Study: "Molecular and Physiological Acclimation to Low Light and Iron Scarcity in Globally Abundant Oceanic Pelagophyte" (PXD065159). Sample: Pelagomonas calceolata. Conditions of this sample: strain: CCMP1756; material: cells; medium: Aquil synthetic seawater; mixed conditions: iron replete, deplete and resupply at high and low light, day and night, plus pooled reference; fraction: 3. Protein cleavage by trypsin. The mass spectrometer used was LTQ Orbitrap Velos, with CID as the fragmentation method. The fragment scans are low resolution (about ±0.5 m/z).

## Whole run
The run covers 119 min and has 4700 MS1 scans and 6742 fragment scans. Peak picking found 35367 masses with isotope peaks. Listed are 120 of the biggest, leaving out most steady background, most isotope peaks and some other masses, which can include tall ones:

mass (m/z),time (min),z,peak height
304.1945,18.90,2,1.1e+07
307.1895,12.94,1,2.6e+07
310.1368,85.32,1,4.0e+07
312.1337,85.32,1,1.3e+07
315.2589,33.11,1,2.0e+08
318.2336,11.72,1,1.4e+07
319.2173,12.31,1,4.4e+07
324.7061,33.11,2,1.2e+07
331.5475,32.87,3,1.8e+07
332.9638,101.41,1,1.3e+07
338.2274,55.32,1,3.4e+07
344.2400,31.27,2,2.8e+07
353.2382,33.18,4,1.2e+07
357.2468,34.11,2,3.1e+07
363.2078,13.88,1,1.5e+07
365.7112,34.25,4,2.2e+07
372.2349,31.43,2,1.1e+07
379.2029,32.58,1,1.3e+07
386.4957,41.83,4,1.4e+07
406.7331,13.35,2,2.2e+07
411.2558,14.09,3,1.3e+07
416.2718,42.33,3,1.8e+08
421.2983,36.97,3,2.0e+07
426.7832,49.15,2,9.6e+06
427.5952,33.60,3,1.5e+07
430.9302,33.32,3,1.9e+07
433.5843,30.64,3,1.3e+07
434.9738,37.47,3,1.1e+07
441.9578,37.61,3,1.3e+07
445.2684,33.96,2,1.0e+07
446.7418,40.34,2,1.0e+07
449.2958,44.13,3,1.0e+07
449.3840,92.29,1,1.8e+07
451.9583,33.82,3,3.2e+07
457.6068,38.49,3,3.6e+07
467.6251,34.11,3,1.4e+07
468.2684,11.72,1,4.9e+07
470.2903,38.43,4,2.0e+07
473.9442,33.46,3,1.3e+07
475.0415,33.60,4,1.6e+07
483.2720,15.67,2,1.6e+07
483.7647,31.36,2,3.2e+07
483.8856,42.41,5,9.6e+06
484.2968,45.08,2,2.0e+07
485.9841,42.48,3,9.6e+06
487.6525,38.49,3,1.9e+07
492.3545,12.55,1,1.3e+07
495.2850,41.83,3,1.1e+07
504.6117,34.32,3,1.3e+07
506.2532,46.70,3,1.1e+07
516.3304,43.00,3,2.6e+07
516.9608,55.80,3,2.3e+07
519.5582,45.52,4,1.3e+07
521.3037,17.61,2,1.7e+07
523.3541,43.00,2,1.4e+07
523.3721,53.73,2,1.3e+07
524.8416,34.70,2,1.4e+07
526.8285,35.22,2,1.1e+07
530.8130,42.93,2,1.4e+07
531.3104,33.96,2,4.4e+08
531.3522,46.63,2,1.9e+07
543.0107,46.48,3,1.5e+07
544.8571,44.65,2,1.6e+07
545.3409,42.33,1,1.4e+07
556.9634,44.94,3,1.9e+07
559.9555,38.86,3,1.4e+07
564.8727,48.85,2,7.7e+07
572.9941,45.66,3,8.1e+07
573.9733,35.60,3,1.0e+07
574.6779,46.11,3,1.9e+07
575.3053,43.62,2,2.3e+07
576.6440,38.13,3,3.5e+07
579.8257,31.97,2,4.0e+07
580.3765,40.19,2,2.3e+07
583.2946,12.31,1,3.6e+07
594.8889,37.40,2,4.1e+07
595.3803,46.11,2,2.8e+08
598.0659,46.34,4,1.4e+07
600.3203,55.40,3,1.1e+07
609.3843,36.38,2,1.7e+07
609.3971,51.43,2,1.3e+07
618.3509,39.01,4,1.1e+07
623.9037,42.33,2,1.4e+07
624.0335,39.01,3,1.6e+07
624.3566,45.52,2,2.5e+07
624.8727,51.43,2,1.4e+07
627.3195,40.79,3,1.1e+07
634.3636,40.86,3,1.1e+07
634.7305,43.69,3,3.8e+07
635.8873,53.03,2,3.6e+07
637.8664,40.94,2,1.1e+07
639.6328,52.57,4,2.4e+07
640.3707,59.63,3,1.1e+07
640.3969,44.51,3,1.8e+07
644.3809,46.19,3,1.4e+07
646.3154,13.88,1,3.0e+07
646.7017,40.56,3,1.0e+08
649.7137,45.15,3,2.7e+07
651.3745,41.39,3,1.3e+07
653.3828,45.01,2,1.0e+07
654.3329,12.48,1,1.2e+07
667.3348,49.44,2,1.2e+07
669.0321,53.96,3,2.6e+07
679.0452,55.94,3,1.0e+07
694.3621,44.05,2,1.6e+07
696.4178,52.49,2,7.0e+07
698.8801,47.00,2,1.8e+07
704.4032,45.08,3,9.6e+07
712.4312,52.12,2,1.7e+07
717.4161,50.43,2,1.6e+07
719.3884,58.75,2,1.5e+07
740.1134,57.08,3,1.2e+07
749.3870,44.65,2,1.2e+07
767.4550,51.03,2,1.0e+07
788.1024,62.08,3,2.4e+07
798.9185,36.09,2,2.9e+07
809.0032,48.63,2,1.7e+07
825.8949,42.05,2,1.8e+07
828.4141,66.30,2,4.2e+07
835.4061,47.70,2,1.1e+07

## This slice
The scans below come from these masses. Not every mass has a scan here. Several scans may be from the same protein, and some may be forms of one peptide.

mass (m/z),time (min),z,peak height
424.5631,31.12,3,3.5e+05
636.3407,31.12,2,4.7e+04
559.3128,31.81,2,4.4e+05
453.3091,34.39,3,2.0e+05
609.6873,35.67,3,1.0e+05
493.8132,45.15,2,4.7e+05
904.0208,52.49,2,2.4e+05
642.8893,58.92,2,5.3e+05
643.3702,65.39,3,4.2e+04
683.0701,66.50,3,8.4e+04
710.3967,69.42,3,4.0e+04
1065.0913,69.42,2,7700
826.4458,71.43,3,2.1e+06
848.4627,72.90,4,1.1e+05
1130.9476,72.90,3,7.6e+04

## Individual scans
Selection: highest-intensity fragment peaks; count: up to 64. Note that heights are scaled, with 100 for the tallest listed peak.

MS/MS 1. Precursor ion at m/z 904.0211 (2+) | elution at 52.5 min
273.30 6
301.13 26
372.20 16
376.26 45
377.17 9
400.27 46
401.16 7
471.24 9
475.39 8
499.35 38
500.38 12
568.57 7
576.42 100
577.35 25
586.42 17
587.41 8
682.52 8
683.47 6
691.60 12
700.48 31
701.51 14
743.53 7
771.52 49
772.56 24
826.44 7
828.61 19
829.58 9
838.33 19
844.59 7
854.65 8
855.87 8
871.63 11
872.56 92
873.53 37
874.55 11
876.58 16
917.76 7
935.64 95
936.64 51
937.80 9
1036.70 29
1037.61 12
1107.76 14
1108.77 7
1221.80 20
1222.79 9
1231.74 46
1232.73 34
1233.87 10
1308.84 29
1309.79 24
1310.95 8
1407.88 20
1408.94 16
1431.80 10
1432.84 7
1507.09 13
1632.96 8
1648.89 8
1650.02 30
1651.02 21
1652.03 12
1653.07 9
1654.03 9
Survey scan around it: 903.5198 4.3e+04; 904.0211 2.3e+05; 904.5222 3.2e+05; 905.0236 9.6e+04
Call: (tmt)-AVVSNATPFDTVK(tmt)
Probability correct: 99%
Source protein: Amine oxidase domain-containing protein (PCAL00307_LOCUS116, A0A7S3ZJ05)
What each peak is:
273.30 6 a1
301.13 26 b1
372.20 16 a2
376.26 45 y1
377.17 9 y1 M+1
400.27 46 b2
401.16 7 b2 M+1
471.24 9 a3
475.39 8 y2
499.35 38 b3
500.38 12 b3 M+1
568.57 7 b4-H2O
576.42 100 y3
577.35 25 y3 M+1
586.42 17 b4
587.41 8 b4 M+1
682.52 8 b5-H2O
683.47 6 none
691.60 12 y4
700.48 31 b5
701.51 14 b5 M+1
743.53 7 a6
771.52 49 b6
772.56 24 b6 M+1
826.44 7 none
828.61 19 none
829.58 9 none
838.33 19 y5
844.59 7 a7
854.65 8 b7-H2O
855.87 8 none
871.63 11 none
872.56 92 b7
873.53 37 b7 M+1
874.55 11 none
876.58 16 none
917.76 7 y6-H2O
935.64 95 y6
936.64 51 y6 M+1
937.80 9 none
1036.70 29 y7
1037.61 12 y7 M+1
1107.76 14 y8
1108.77 7 y8 M+1
1221.80 20 y9
1222.79 9 y9 M+1
1231.74 46 b10
1232.73 34 b10 M+1
1233.87 10 none
1308.84 29 y10
1309.79 24 y10 M+1
1310.95 8 none
1407.88 20 y11
1408.94 16 y11 M+1
1431.80 10 b12
1432.84 7 b12 M+1
1507.09 13 y12
1632.96 8 none
1648.89 8 none
1650.02 30 none
1651.02 21 none
1652.03 12 none
1653.07 9 none
1654.03 9 none

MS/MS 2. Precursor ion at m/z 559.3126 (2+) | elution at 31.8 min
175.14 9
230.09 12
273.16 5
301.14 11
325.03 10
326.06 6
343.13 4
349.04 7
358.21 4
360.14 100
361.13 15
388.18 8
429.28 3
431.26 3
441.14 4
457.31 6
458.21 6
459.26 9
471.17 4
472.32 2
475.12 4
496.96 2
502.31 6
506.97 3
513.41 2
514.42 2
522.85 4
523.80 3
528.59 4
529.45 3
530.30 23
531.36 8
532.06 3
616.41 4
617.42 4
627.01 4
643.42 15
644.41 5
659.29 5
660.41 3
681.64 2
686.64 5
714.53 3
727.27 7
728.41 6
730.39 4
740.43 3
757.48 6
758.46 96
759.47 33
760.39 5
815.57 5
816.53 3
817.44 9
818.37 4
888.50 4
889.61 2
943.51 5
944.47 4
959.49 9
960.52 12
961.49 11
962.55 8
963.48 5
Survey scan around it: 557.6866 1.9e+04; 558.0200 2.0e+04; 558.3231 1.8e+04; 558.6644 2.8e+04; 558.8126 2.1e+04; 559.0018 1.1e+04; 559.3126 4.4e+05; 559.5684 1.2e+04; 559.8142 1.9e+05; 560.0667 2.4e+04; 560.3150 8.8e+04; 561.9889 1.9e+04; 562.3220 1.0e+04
Call: (tmt)-ASAALDGQR
Probability correct: 99%
Source protein: Uncharacterized protein (PECAL_2P13780, A0A8J2WU25)
What each peak is:
175.14 9 y1
230.09 12 none
273.16 5 a1
301.14 11 b1
325.03 10 none
326.06 6 none
343.13 4 y3-NH3
349.04 7 none
358.21 4 none
360.14 100 y3
361.13 15 y3 M+1
388.18 8 b2
429.28 3 none
431.26 3 a3
441.14 4 none
457.31 6 none
458.21 6 none
459.26 9 b3
471.17 4 none
472.32 2 none
475.12 4 y4
496.96 2 none
502.31 6 a4
506.97 3 none
513.41 2 none
514.42 2 none
522.85 4 none
523.80 3 none
528.59 4 none
529.45 3 none
530.30 23 b4
531.36 8 b4 M+1
532.06 3 none
616.41 4 none
617.42 4 none
627.01 4 none
643.42 15 b5
644.41 5 b5 M+1
659.29 5 y6
660.41 3 y6 M+1
681.64 2 none
686.64 5 none
714.53 3 none
727.27 7 none
728.41 6 none
730.39 4 none
740.43 3 b6-H2O
757.48 6 none
758.46 96 b6
759.47 33 b6 M+1
760.39 5 none
815.57 5 b7
816.53 3 b7 M+1
817.44 9 y8
818.37 4 y8 M+1
888.50 4 none
889.61 2 none
943.51 5 b8
944.47 4 b8 M+1
959.49 9 none
960.52 12 none
961.49 11 none
962.55 8 none
963.48 5 none

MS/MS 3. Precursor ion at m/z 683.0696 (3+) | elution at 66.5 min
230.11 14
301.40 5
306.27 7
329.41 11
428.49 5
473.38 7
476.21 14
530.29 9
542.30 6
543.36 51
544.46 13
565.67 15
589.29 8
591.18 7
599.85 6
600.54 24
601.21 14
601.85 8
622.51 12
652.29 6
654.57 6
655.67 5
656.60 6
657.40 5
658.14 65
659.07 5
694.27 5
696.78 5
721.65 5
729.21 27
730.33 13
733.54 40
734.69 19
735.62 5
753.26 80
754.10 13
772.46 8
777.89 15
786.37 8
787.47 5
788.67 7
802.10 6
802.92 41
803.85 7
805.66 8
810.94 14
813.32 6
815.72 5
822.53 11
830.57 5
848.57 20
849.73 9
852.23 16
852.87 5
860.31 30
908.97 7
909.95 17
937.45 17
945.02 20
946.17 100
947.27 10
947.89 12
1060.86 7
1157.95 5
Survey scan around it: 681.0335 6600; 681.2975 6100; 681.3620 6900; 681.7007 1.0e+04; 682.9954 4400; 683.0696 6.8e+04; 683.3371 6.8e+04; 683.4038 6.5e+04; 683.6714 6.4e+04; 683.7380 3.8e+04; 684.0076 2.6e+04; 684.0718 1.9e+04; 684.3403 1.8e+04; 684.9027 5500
Call: (tmt)-VVDIAK(tmt)DDAAFVLGR
Probability correct: 99%
Source protein: C3H1-type domain-containing protein (PECAL_6P03740, A0A8J2SZT3)
What each peak is:
230.11 14 none
301.40 5 a1
306.27 7 none
329.41 11 b1
428.49 5 b2
473.38 7 y9-H2O^2
476.21 14 none
530.29 9 none
542.30 6 none
543.36 51 b3
544.46 13 b3 M+1
565.67 15 none
589.29 8 none
591.18 7 none
599.85 6 none
600.54 24 b7^2
601.21 14 none
601.85 8 none
622.51 12 none
652.29 6 none
654.57 6 none
655.67 5 none
656.60 6 b4
657.40 5 none
658.14 65 b8^2
659.07 5 none
694.27 5 none
696.78 5 y11^2
721.65 5 none
729.21 27 b10^2
730.33 13 none
733.54 40 y7
734.69 19 y7 M+1
735.62 5 none
753.26 80 y12^2
754.10 13 none
772.46 8 none
777.89 15 none
786.37 8 none
787.47 5 none
788.67 7 none
802.10 6 none
802.92 41 b11^2
803.85 7 none
805.66 8 none
810.94 14 y13^2
813.32 6 none
815.72 5 none
822.53 11 none
830.57 5 y8-H2O
848.57 20 y8
849.73 9 y8 M+1
852.23 16 b12^2
852.87 5 none
860.31 30 y14^2
908.97 7 none
909.95 17 none
937.45 17 b14^2
945.02 20 none
946.17 100 none
947.27 10 none
947.89 12 none
1060.86 7 none
1157.95 5 none

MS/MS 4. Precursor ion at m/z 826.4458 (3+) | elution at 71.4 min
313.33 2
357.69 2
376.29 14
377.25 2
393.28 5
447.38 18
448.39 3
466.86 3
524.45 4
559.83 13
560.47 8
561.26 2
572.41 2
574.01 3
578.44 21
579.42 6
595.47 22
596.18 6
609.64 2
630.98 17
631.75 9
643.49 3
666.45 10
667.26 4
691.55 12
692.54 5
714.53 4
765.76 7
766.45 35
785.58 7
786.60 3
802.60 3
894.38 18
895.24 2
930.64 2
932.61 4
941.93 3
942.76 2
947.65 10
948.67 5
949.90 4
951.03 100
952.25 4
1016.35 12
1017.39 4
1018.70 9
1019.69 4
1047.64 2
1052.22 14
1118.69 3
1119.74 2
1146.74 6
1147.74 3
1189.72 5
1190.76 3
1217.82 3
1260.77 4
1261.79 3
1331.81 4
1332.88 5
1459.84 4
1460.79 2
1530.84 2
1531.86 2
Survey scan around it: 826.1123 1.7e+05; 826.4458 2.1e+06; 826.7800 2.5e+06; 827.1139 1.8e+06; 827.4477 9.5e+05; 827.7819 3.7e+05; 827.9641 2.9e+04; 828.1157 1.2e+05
Call: (tmt)-AAAEAAAFDAAAAQAQQLMAK(tmt)
Probability correct: 99%
Source protein: 50S ribosomal protein L9, chloroplastic (PCAL00307_LOCUS18175, A0A7S4A3X4)
What each peak is:
313.33 2 none
357.69 2 none
376.29 14 y1
377.25 2 y1 M+1
393.28 5 none
447.38 18 y2
448.39 3 y2 M+1
466.86 3 none
524.45 4 none
559.83 13 b10^2
560.47 8 y3-H2O
561.26 2 none
572.41 2 b4
574.01 3 y8^2
578.44 21 y3
579.42 6 y3 M+1
595.47 22 b11^2
596.18 6 none
609.64 2 none
630.98 17 b12^2
631.75 9 none
643.49 3 b5
666.45 10 b13^2
667.26 4 none
691.55 12 y4
692.54 5 y4 M+1
714.53 4 b6
765.76 7 none
766.45 35 none
785.58 7 b7
786.60 3 b7 M+1
802.60 3 y5-NH3
894.38 18 b17^2
895.24 2 none
930.64 2 y6-NH3
932.61 4 b8
941.93 3 none
942.76 2 none
947.65 10 y6
948.67 5 y6 M+1
949.90 4 none
951.03 100 none
952.25 4 none
1016.35 12 b19^2
1017.39 4 none
1018.70 9 y7
1019.69 4 y7 M+1
1047.64 2 b9
1052.22 14 none
1118.69 3 b10
1119.74 2 b10 M+1
1146.74 6 y8
1147.74 3 y8 M+1
1189.72 5 b11
1190.76 3 b11 M+1
1217.82 3 y9
1260.77 4 b12
1261.79 3 b12 M+1
1331.81 4 b13
1332.88 5 none
1459.84 4 b14
1460.79 2 b14 M+1
1530.84 2 b15
1531.86 2 b15 M+1

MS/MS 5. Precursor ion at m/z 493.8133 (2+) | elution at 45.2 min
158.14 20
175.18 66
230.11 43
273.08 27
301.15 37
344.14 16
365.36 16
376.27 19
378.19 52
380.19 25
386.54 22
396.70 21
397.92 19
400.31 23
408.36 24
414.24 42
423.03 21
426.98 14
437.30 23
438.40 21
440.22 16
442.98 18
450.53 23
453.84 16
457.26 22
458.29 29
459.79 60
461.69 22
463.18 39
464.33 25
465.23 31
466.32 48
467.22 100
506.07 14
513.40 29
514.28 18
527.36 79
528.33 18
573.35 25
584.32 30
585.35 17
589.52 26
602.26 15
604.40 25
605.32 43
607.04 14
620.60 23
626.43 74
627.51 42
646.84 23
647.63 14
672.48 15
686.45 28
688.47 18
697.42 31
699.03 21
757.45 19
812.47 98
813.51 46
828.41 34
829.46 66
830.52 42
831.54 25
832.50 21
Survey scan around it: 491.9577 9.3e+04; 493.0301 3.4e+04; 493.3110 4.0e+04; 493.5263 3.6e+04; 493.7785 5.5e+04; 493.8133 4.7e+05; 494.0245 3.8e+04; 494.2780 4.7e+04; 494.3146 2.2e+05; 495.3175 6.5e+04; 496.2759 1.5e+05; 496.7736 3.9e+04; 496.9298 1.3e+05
Call: (tmt)-ALLVADR
Probability correct: 99%
Source protein: DUF4455 domain-containing protein (PECAL_1P23020, A0A8J2WRK2)
What each peak is:
158.14 20 none
175.18 66 y1
230.11 43 none
273.08 27 a1 or y2-NH3
301.15 37 b1
344.14 16 y3-NH3 or y6^2
365.36 16 none
376.27 19 none
378.19 52 none
380.19 25 none
386.54 22 none
396.70 21 none
397.92 19 none
400.31 23 none
408.36 24 none
414.24 42 b2
423.03 21 none
426.98 14 none
437.30 23 none
438.40 21 none
440.22 16 none
442.98 18 none
450.53 23 none
453.84 16 none
457.26 22 none
458.29 29 none
459.79 60 none
461.69 22 none
463.18 39 none
464.33 25 none
465.23 31 none
466.32 48 none
467.22 100 none
506.07 14 none
513.40 29 none
514.28 18 none
527.36 79 b3
528.33 18 b3 M+1
573.35 25 y5
584.32 30 none
585.35 17 none
589.52 26 none
602.26 15 none
604.40 25 none
605.32 43 none
607.04 14 none
620.60 23 none
626.43 74 b4
627.51 42 none
646.84 23 none
647.63 14 none
672.48 15 none
686.45 28 y6
688.47 18 none
697.42 31 b5
699.03 21 none
757.45 19 none
812.47 98 b6
813.51 46 b6 M+1
828.41 34 none
829.46 66 none
830.52 42 none
831.54 25 none
832.50 21 none

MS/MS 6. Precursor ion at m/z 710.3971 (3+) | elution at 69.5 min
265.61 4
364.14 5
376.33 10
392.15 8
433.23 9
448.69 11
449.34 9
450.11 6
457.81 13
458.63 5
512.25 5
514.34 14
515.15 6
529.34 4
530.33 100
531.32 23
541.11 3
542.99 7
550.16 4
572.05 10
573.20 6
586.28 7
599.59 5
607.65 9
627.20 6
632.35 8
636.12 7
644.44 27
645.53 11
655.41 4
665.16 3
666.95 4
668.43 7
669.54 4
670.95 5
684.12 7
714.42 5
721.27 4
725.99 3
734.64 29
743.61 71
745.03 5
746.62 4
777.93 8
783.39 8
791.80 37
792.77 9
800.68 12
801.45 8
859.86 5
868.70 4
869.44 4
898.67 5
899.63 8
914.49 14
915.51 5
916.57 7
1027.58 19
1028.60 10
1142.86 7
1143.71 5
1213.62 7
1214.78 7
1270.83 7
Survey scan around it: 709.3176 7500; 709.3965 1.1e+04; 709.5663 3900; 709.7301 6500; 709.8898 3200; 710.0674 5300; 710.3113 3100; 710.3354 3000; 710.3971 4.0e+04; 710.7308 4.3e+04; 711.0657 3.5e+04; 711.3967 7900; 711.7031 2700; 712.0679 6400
Call: (tmt)-GWIQSLIDAGNTNPGK(tmt)
Probability correct: 99%
Source protein: Uncharacterized protein (PCAL00307_LOCUS13720, A0A7S4E9G6)
What each peak is:
265.61 4 none
364.14 5 none
376.33 10 y1
392.15 8 none
433.23 9 y2
448.69 11 none
449.34 9 none
450.11 6 none
457.81 13 b6^2
458.63 5 none
512.25 5 none
514.34 14 b7^2
515.15 6 none
529.34 4 none
530.33 100 y3
531.32 23 y3 M+1
541.11 3 none
542.99 7 none
550.16 4 none
572.05 10 b8^2
573.20 6 none
586.28 7 b3
599.59 5 none
607.65 9 b9^2
627.20 6 none
632.35 8 none
636.12 7 none
644.44 27 y4
645.53 11 y4 M+1
655.41 4 none
665.16 3 none
666.95 4 none
668.43 7 none
669.54 4 none
670.95 5 none
684.12 7 none
714.42 5 b4
721.27 4 none
725.99 3 none
734.64 29 b12-H2O^2
743.61 71 b12^2
745.03 5 none
746.62 4 none
777.93 8 none
783.39 8 b5-H2O
791.80 37 b13-H2O^2
792.77 9 none
800.68 12 b13^2
801.45 8 none
859.86 5 none
868.70 4 none
869.44 4 none
898.67 5 none
899.63 8 none
914.49 14 b6
915.51 5 b6 M+1
916.57 7 y7
1027.58 19 b7
1028.60 10 b7 M+1
1142.86 7 none
1143.71 5 none
1213.62 7 b9
1214.78 7 none
1270.83 7 b10

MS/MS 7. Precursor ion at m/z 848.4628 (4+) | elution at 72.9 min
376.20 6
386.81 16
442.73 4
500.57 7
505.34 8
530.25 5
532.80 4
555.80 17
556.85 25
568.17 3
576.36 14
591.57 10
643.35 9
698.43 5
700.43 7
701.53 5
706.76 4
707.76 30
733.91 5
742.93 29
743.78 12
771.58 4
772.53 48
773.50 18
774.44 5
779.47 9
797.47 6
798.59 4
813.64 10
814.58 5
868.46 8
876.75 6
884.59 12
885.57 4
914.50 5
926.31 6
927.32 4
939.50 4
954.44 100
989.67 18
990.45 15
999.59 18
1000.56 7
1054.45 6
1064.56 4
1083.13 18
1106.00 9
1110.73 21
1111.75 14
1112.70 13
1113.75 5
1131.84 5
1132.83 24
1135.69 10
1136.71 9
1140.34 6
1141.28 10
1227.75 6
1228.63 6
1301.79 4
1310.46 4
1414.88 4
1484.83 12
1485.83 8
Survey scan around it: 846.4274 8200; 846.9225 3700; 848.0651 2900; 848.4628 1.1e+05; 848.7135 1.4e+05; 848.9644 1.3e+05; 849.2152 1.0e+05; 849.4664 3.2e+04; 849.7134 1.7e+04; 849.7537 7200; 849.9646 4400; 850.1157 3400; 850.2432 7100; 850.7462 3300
Call: (tmt)-LLDELADLDGEAPVAVEETAPVAAPVAEK(tmt)
Probability correct: 99%
Source protein: YdbS-like PH domain-containing protein (PCAL00307_LOCUS20867, A0A7S4ECW5)
What each peak is:
376.20 6 y1
386.81 16 y5^2
442.73 4 none
500.57 7 none
505.34 8 y2
530.25 5 none
532.80 4 none
555.80 17 y9^2
556.85 25 b8^2
568.17 3 none
576.36 14 y3
591.57 10 y10^2
643.35 9 none
698.43 5 none
700.43 7 b4
701.53 5 none
706.76 4 none
707.76 30 b11^2
733.91 5 none
742.93 29 b12^2
743.78 12 none
771.58 4 none
772.53 48 y5
773.50 18 y5 M+1
774.44 5 none
779.47 9 none
797.47 6 none
798.59 4 none
813.64 10 b5
814.58 5 b5 M+1
868.46 8 none
876.75 6 b15^2
884.59 12 b6
885.57 4 b6 M+1
914.50 5 y7
926.31 6 none
927.32 4 none
939.50 4 none
954.44 100 y17^2
989.67 18 y18^2
990.45 15 none
999.59 18 b7
1000.56 7 b7 M+1
1054.45 6 none
1064.56 4 none
1083.13 18 none
1106.00 9 b19^2
1110.73 21 y9
1111.75 14 y9 M+1
1112.70 13 none
1113.75 5 none
1131.84 5 none
1132.83 24 none
1135.69 10 none
1136.71 9 none
1140.34 6 y21^2
1141.28 10 b20^2
1227.75 6 b9
1228.63 6 none
1301.79 4 none
1310.46 4 b24^2
1414.88 4 none
1484.83 12 b12
1485.83 8 b12 M+1

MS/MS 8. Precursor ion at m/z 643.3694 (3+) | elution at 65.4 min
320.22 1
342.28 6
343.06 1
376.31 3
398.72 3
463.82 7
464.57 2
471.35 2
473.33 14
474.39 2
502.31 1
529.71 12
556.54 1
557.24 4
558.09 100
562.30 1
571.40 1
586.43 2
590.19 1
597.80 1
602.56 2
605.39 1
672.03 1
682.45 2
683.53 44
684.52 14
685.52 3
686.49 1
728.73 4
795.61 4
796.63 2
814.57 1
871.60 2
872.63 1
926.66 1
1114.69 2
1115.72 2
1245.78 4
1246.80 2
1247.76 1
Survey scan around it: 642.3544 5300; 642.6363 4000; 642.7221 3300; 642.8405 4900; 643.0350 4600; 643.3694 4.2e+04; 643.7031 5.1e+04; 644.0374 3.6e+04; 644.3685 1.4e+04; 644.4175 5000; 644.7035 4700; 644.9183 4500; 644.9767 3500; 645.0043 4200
Call: (tmt)-GAIPVGAMMGMPLPK(tmt)
Probability correct: 99%
Source protein: Small multi-drug export protein (PCAL00307_LOCUS2125, A0A7S4E3G6)
What each peak is:
320.22 1 none
342.28 6 y4^2
343.06 1 none
376.31 3 y1
398.72 3 none
463.82 7 b8^2
464.57 2 none
471.35 2 b3
473.33 14 y2
474.39 2 y2 M+1
502.31 1 none
529.71 12 b9^2
556.54 1 none
557.24 4 none
558.09 100 b10^2
562.30 1 none
571.40 1 none
586.43 2 none
590.19 1 none
597.80 1 none
602.56 2 none
605.39 1 none
672.03 1 none
682.45 2 none
683.53 44 y4
684.52 14 y4 M+1
685.52 3 none
686.49 1 none
728.73 4 b13^2
795.61 4 b7
796.63 2 none
814.57 1 none
871.60 2 y6
872.63 1 y6 M+1
926.66 1 none
1114.69 2 b10
1115.72 2 b10 M+1
1245.78 4 b11
1246.80 2 b11 M+1
1247.76 1 none

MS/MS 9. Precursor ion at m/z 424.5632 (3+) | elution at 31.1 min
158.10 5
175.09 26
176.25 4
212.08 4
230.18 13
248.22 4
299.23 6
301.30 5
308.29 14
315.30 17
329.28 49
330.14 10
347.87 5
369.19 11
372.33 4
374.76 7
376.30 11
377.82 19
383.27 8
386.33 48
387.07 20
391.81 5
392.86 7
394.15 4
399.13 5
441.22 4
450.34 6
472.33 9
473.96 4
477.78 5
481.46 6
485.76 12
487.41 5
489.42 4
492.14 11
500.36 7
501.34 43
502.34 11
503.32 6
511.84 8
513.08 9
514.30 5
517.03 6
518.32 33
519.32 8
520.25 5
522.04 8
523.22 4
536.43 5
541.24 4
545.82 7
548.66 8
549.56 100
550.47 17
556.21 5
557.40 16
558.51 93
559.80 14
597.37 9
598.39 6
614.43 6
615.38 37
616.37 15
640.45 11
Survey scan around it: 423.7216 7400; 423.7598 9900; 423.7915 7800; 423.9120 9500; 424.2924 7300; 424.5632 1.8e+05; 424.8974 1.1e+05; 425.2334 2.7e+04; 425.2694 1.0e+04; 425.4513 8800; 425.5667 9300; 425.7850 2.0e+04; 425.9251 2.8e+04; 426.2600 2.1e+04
Call: (tmt)-VGDRPPMDR
Probability correct: 99%
Source protein: C3H1-type domain-containing protein (PECAL_6P03740, A0A8J2SZT3)
What each peak is:
158.10 5 y1-NH3
175.09 26 y1
176.25 4 none
212.08 4 none
230.18 13 none
248.22 4 none
299.23 6 none
301.30 5 a1
308.29 14 y5^2
315.30 17 none
329.28 49 b1 or b4^2
330.14 10 none
347.87 5 none
369.19 11 none
372.33 4 none
374.76 7 none
376.30 11 none
377.82 19 b5^2
383.27 8 none
386.33 48 b2 or y6^2
387.07 20 none
391.81 5 none
392.86 7 none
394.15 4 none
399.13 5 none
441.22 4 none
450.34 6 none
472.33 9 y8^2
473.96 4 none
477.78 5 none
481.46 6 none
485.76 12 none
487.41 5 none
489.42 4 none
492.14 11 b7^2
500.36 7 none
501.34 43 b3
502.34 11 b3 M+1
503.32 6 none
511.84 8 none
513.08 9 none
514.30 5 none
517.03 6 none
518.32 33 y4
519.32 8 y4 M+1
520.25 5 none
522.04 8 none
523.22 4 none
536.43 5 none
541.24 4 none
545.82 7 none
548.66 8 none
549.56 100 b8^2
550.47 17 none
556.21 5 none
557.40 16 none
558.51 93 none
559.80 14 none
597.37 9 y5-H2O
598.39 6 none
614.43 6 none
615.38 37 y5
616.37 15 y5 M+1
640.45 11 b4-NH3

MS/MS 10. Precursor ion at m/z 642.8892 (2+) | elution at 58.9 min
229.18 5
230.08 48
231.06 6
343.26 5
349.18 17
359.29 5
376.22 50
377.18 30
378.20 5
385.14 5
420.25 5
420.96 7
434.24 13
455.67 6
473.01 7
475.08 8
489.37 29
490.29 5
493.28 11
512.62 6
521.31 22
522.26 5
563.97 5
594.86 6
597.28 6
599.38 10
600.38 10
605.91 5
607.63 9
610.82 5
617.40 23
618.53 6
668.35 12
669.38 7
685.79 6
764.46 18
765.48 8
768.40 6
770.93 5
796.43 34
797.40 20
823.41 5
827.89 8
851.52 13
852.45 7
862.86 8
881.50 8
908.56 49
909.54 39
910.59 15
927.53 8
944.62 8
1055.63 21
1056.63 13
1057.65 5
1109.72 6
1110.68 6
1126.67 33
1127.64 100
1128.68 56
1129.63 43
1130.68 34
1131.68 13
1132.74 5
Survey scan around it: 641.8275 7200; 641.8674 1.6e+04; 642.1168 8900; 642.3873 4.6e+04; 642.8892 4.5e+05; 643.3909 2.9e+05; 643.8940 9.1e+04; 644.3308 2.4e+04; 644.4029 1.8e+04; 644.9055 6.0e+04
Call: (tmt)-FGSFQLK(tmt)
Probability correct: 99%
Source protein: Orotidine 5'-phosphate decarboxylase (PCAL00307_LOCUS20391, A0A7S4A676)
What each peak is:
229.18 5 none
230.08 48 none
231.06 6 none
343.26 5 none
349.18 17 a1
359.29 5 y1-NH3
376.22 50 y1
377.18 30 none
378.20 5 none
385.14 5 none
420.25 5 none
420.96 7 none
434.24 13 b2
455.67 6 none
473.01 7 none
475.08 8 none
489.37 29 y2
490.29 5 y2 M+1
493.28 11 a3
512.62 6 none
521.31 22 b3
522.26 5 b3 M+1
563.97 5 none
594.86 6 none
597.28 6 none
599.38 10 y3-H2O
600.38 10 y3-NH3
605.91 5 none
607.63 9 none
610.82 5 none
617.40 23 y3
618.53 6 y3 M+1
668.35 12 b4
669.38 7 b4 M+1
685.79 6 none
764.46 18 y4
765.48 8 y4 M+1
768.40 6 a5
770.93 5 none
796.43 34 b5
797.40 20 b5 M+1
823.41 5 none
827.89 8 none
851.52 13 y5
852.45 7 y5 M+1
862.86 8 none
881.50 8 a6
908.56 49 y6
909.54 39 none
910.59 15 none
927.53 8 none
944.62 8 none
1055.63 21 none
1056.63 13 none
1057.65 5 none
1109.72 6 none
1110.68 6 none
1126.67 33 none
1127.64 100 none
1128.68 56 none
1129.63 43 none
1130.68 34 none
1131.68 13 none
1132.74 5 none

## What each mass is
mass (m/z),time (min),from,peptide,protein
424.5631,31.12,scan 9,(tmt)-VGDRPPMDR,C3H1-type domain-containing protein (A0A8J2SZT3)
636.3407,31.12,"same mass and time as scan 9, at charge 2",(tmt)-VGDRPPMDR,C3H1-type domain-containing protein (A0A8J2SZT3)
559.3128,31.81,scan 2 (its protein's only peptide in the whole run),(tmt)-ASAALDGQR,Uncharacterized protein (A0A8J2WU25) (rests on one peptide)
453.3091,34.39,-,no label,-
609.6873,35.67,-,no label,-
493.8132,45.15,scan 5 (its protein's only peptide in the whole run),(tmt)-ALLVADR,DUF4455 domain-containing protein (A0A8J2WRK2) (rests on one peptide)
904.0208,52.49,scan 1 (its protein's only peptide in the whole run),(tmt)-AVVSNATPFDTVK(tmt),Amine oxidase domain-containing protein (A0A7S3ZJ05) (rests on one peptide)
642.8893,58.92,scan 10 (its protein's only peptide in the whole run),(tmt)-FGSFQLK(tmt),Orotidine 5'-phosphate decarboxylase (A0A7S4A676) (rests on one peptide)
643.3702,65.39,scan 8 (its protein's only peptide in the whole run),(tmt)-GAIPVGAMMGMPLPK(tmt),Small multi-drug export protein (A0A7S4E3G6) (rests on one peptide)
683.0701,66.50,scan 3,(tmt)-VVDIAK(tmt)DDAAFVLGR,C3H1-type domain-containing protein (A0A8J2SZT3)
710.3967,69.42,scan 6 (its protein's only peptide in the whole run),(tmt)-GWIQSLIDAGNTNPGK(tmt),Uncharacterized protein (A0A7S4E9G6) (rests on one peptide)
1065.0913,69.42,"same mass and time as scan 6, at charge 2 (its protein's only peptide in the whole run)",(tmt)-GWIQSLIDAGNTNPGK(tmt),Uncharacterized protein (A0A7S4E9G6) (rests on one peptide)
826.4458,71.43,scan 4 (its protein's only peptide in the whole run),(tmt)-AAAEAAAFDAAAAQAQQLMAK(tmt),"50S ribosomal protein L9, chloroplastic (A0A7S4A3X4) (rests on one peptide)"
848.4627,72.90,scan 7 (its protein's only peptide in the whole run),(tmt)-LLDELADLDGEAPVAVEETAPVAAPVAEK(tmt),YdbS-like PH domain-containing protein (A0A7S4ECW5) (rests on one peptide)
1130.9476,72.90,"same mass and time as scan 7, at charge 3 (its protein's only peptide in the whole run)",(tmt)-LLDELADLDGEAPVAVEETAPVAAPVAEK(tmt),YdbS-like PH domain-containing protein (A0A7S4ECW5) (rests on one peptide)

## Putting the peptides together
- Scans 3 and 9: 2 peptides of C3H1-type domain-containing protein (PECAL_6P03740, A0A8J2SZT3). These scans cover residues 47-61 and 378-386 of its 482 residues.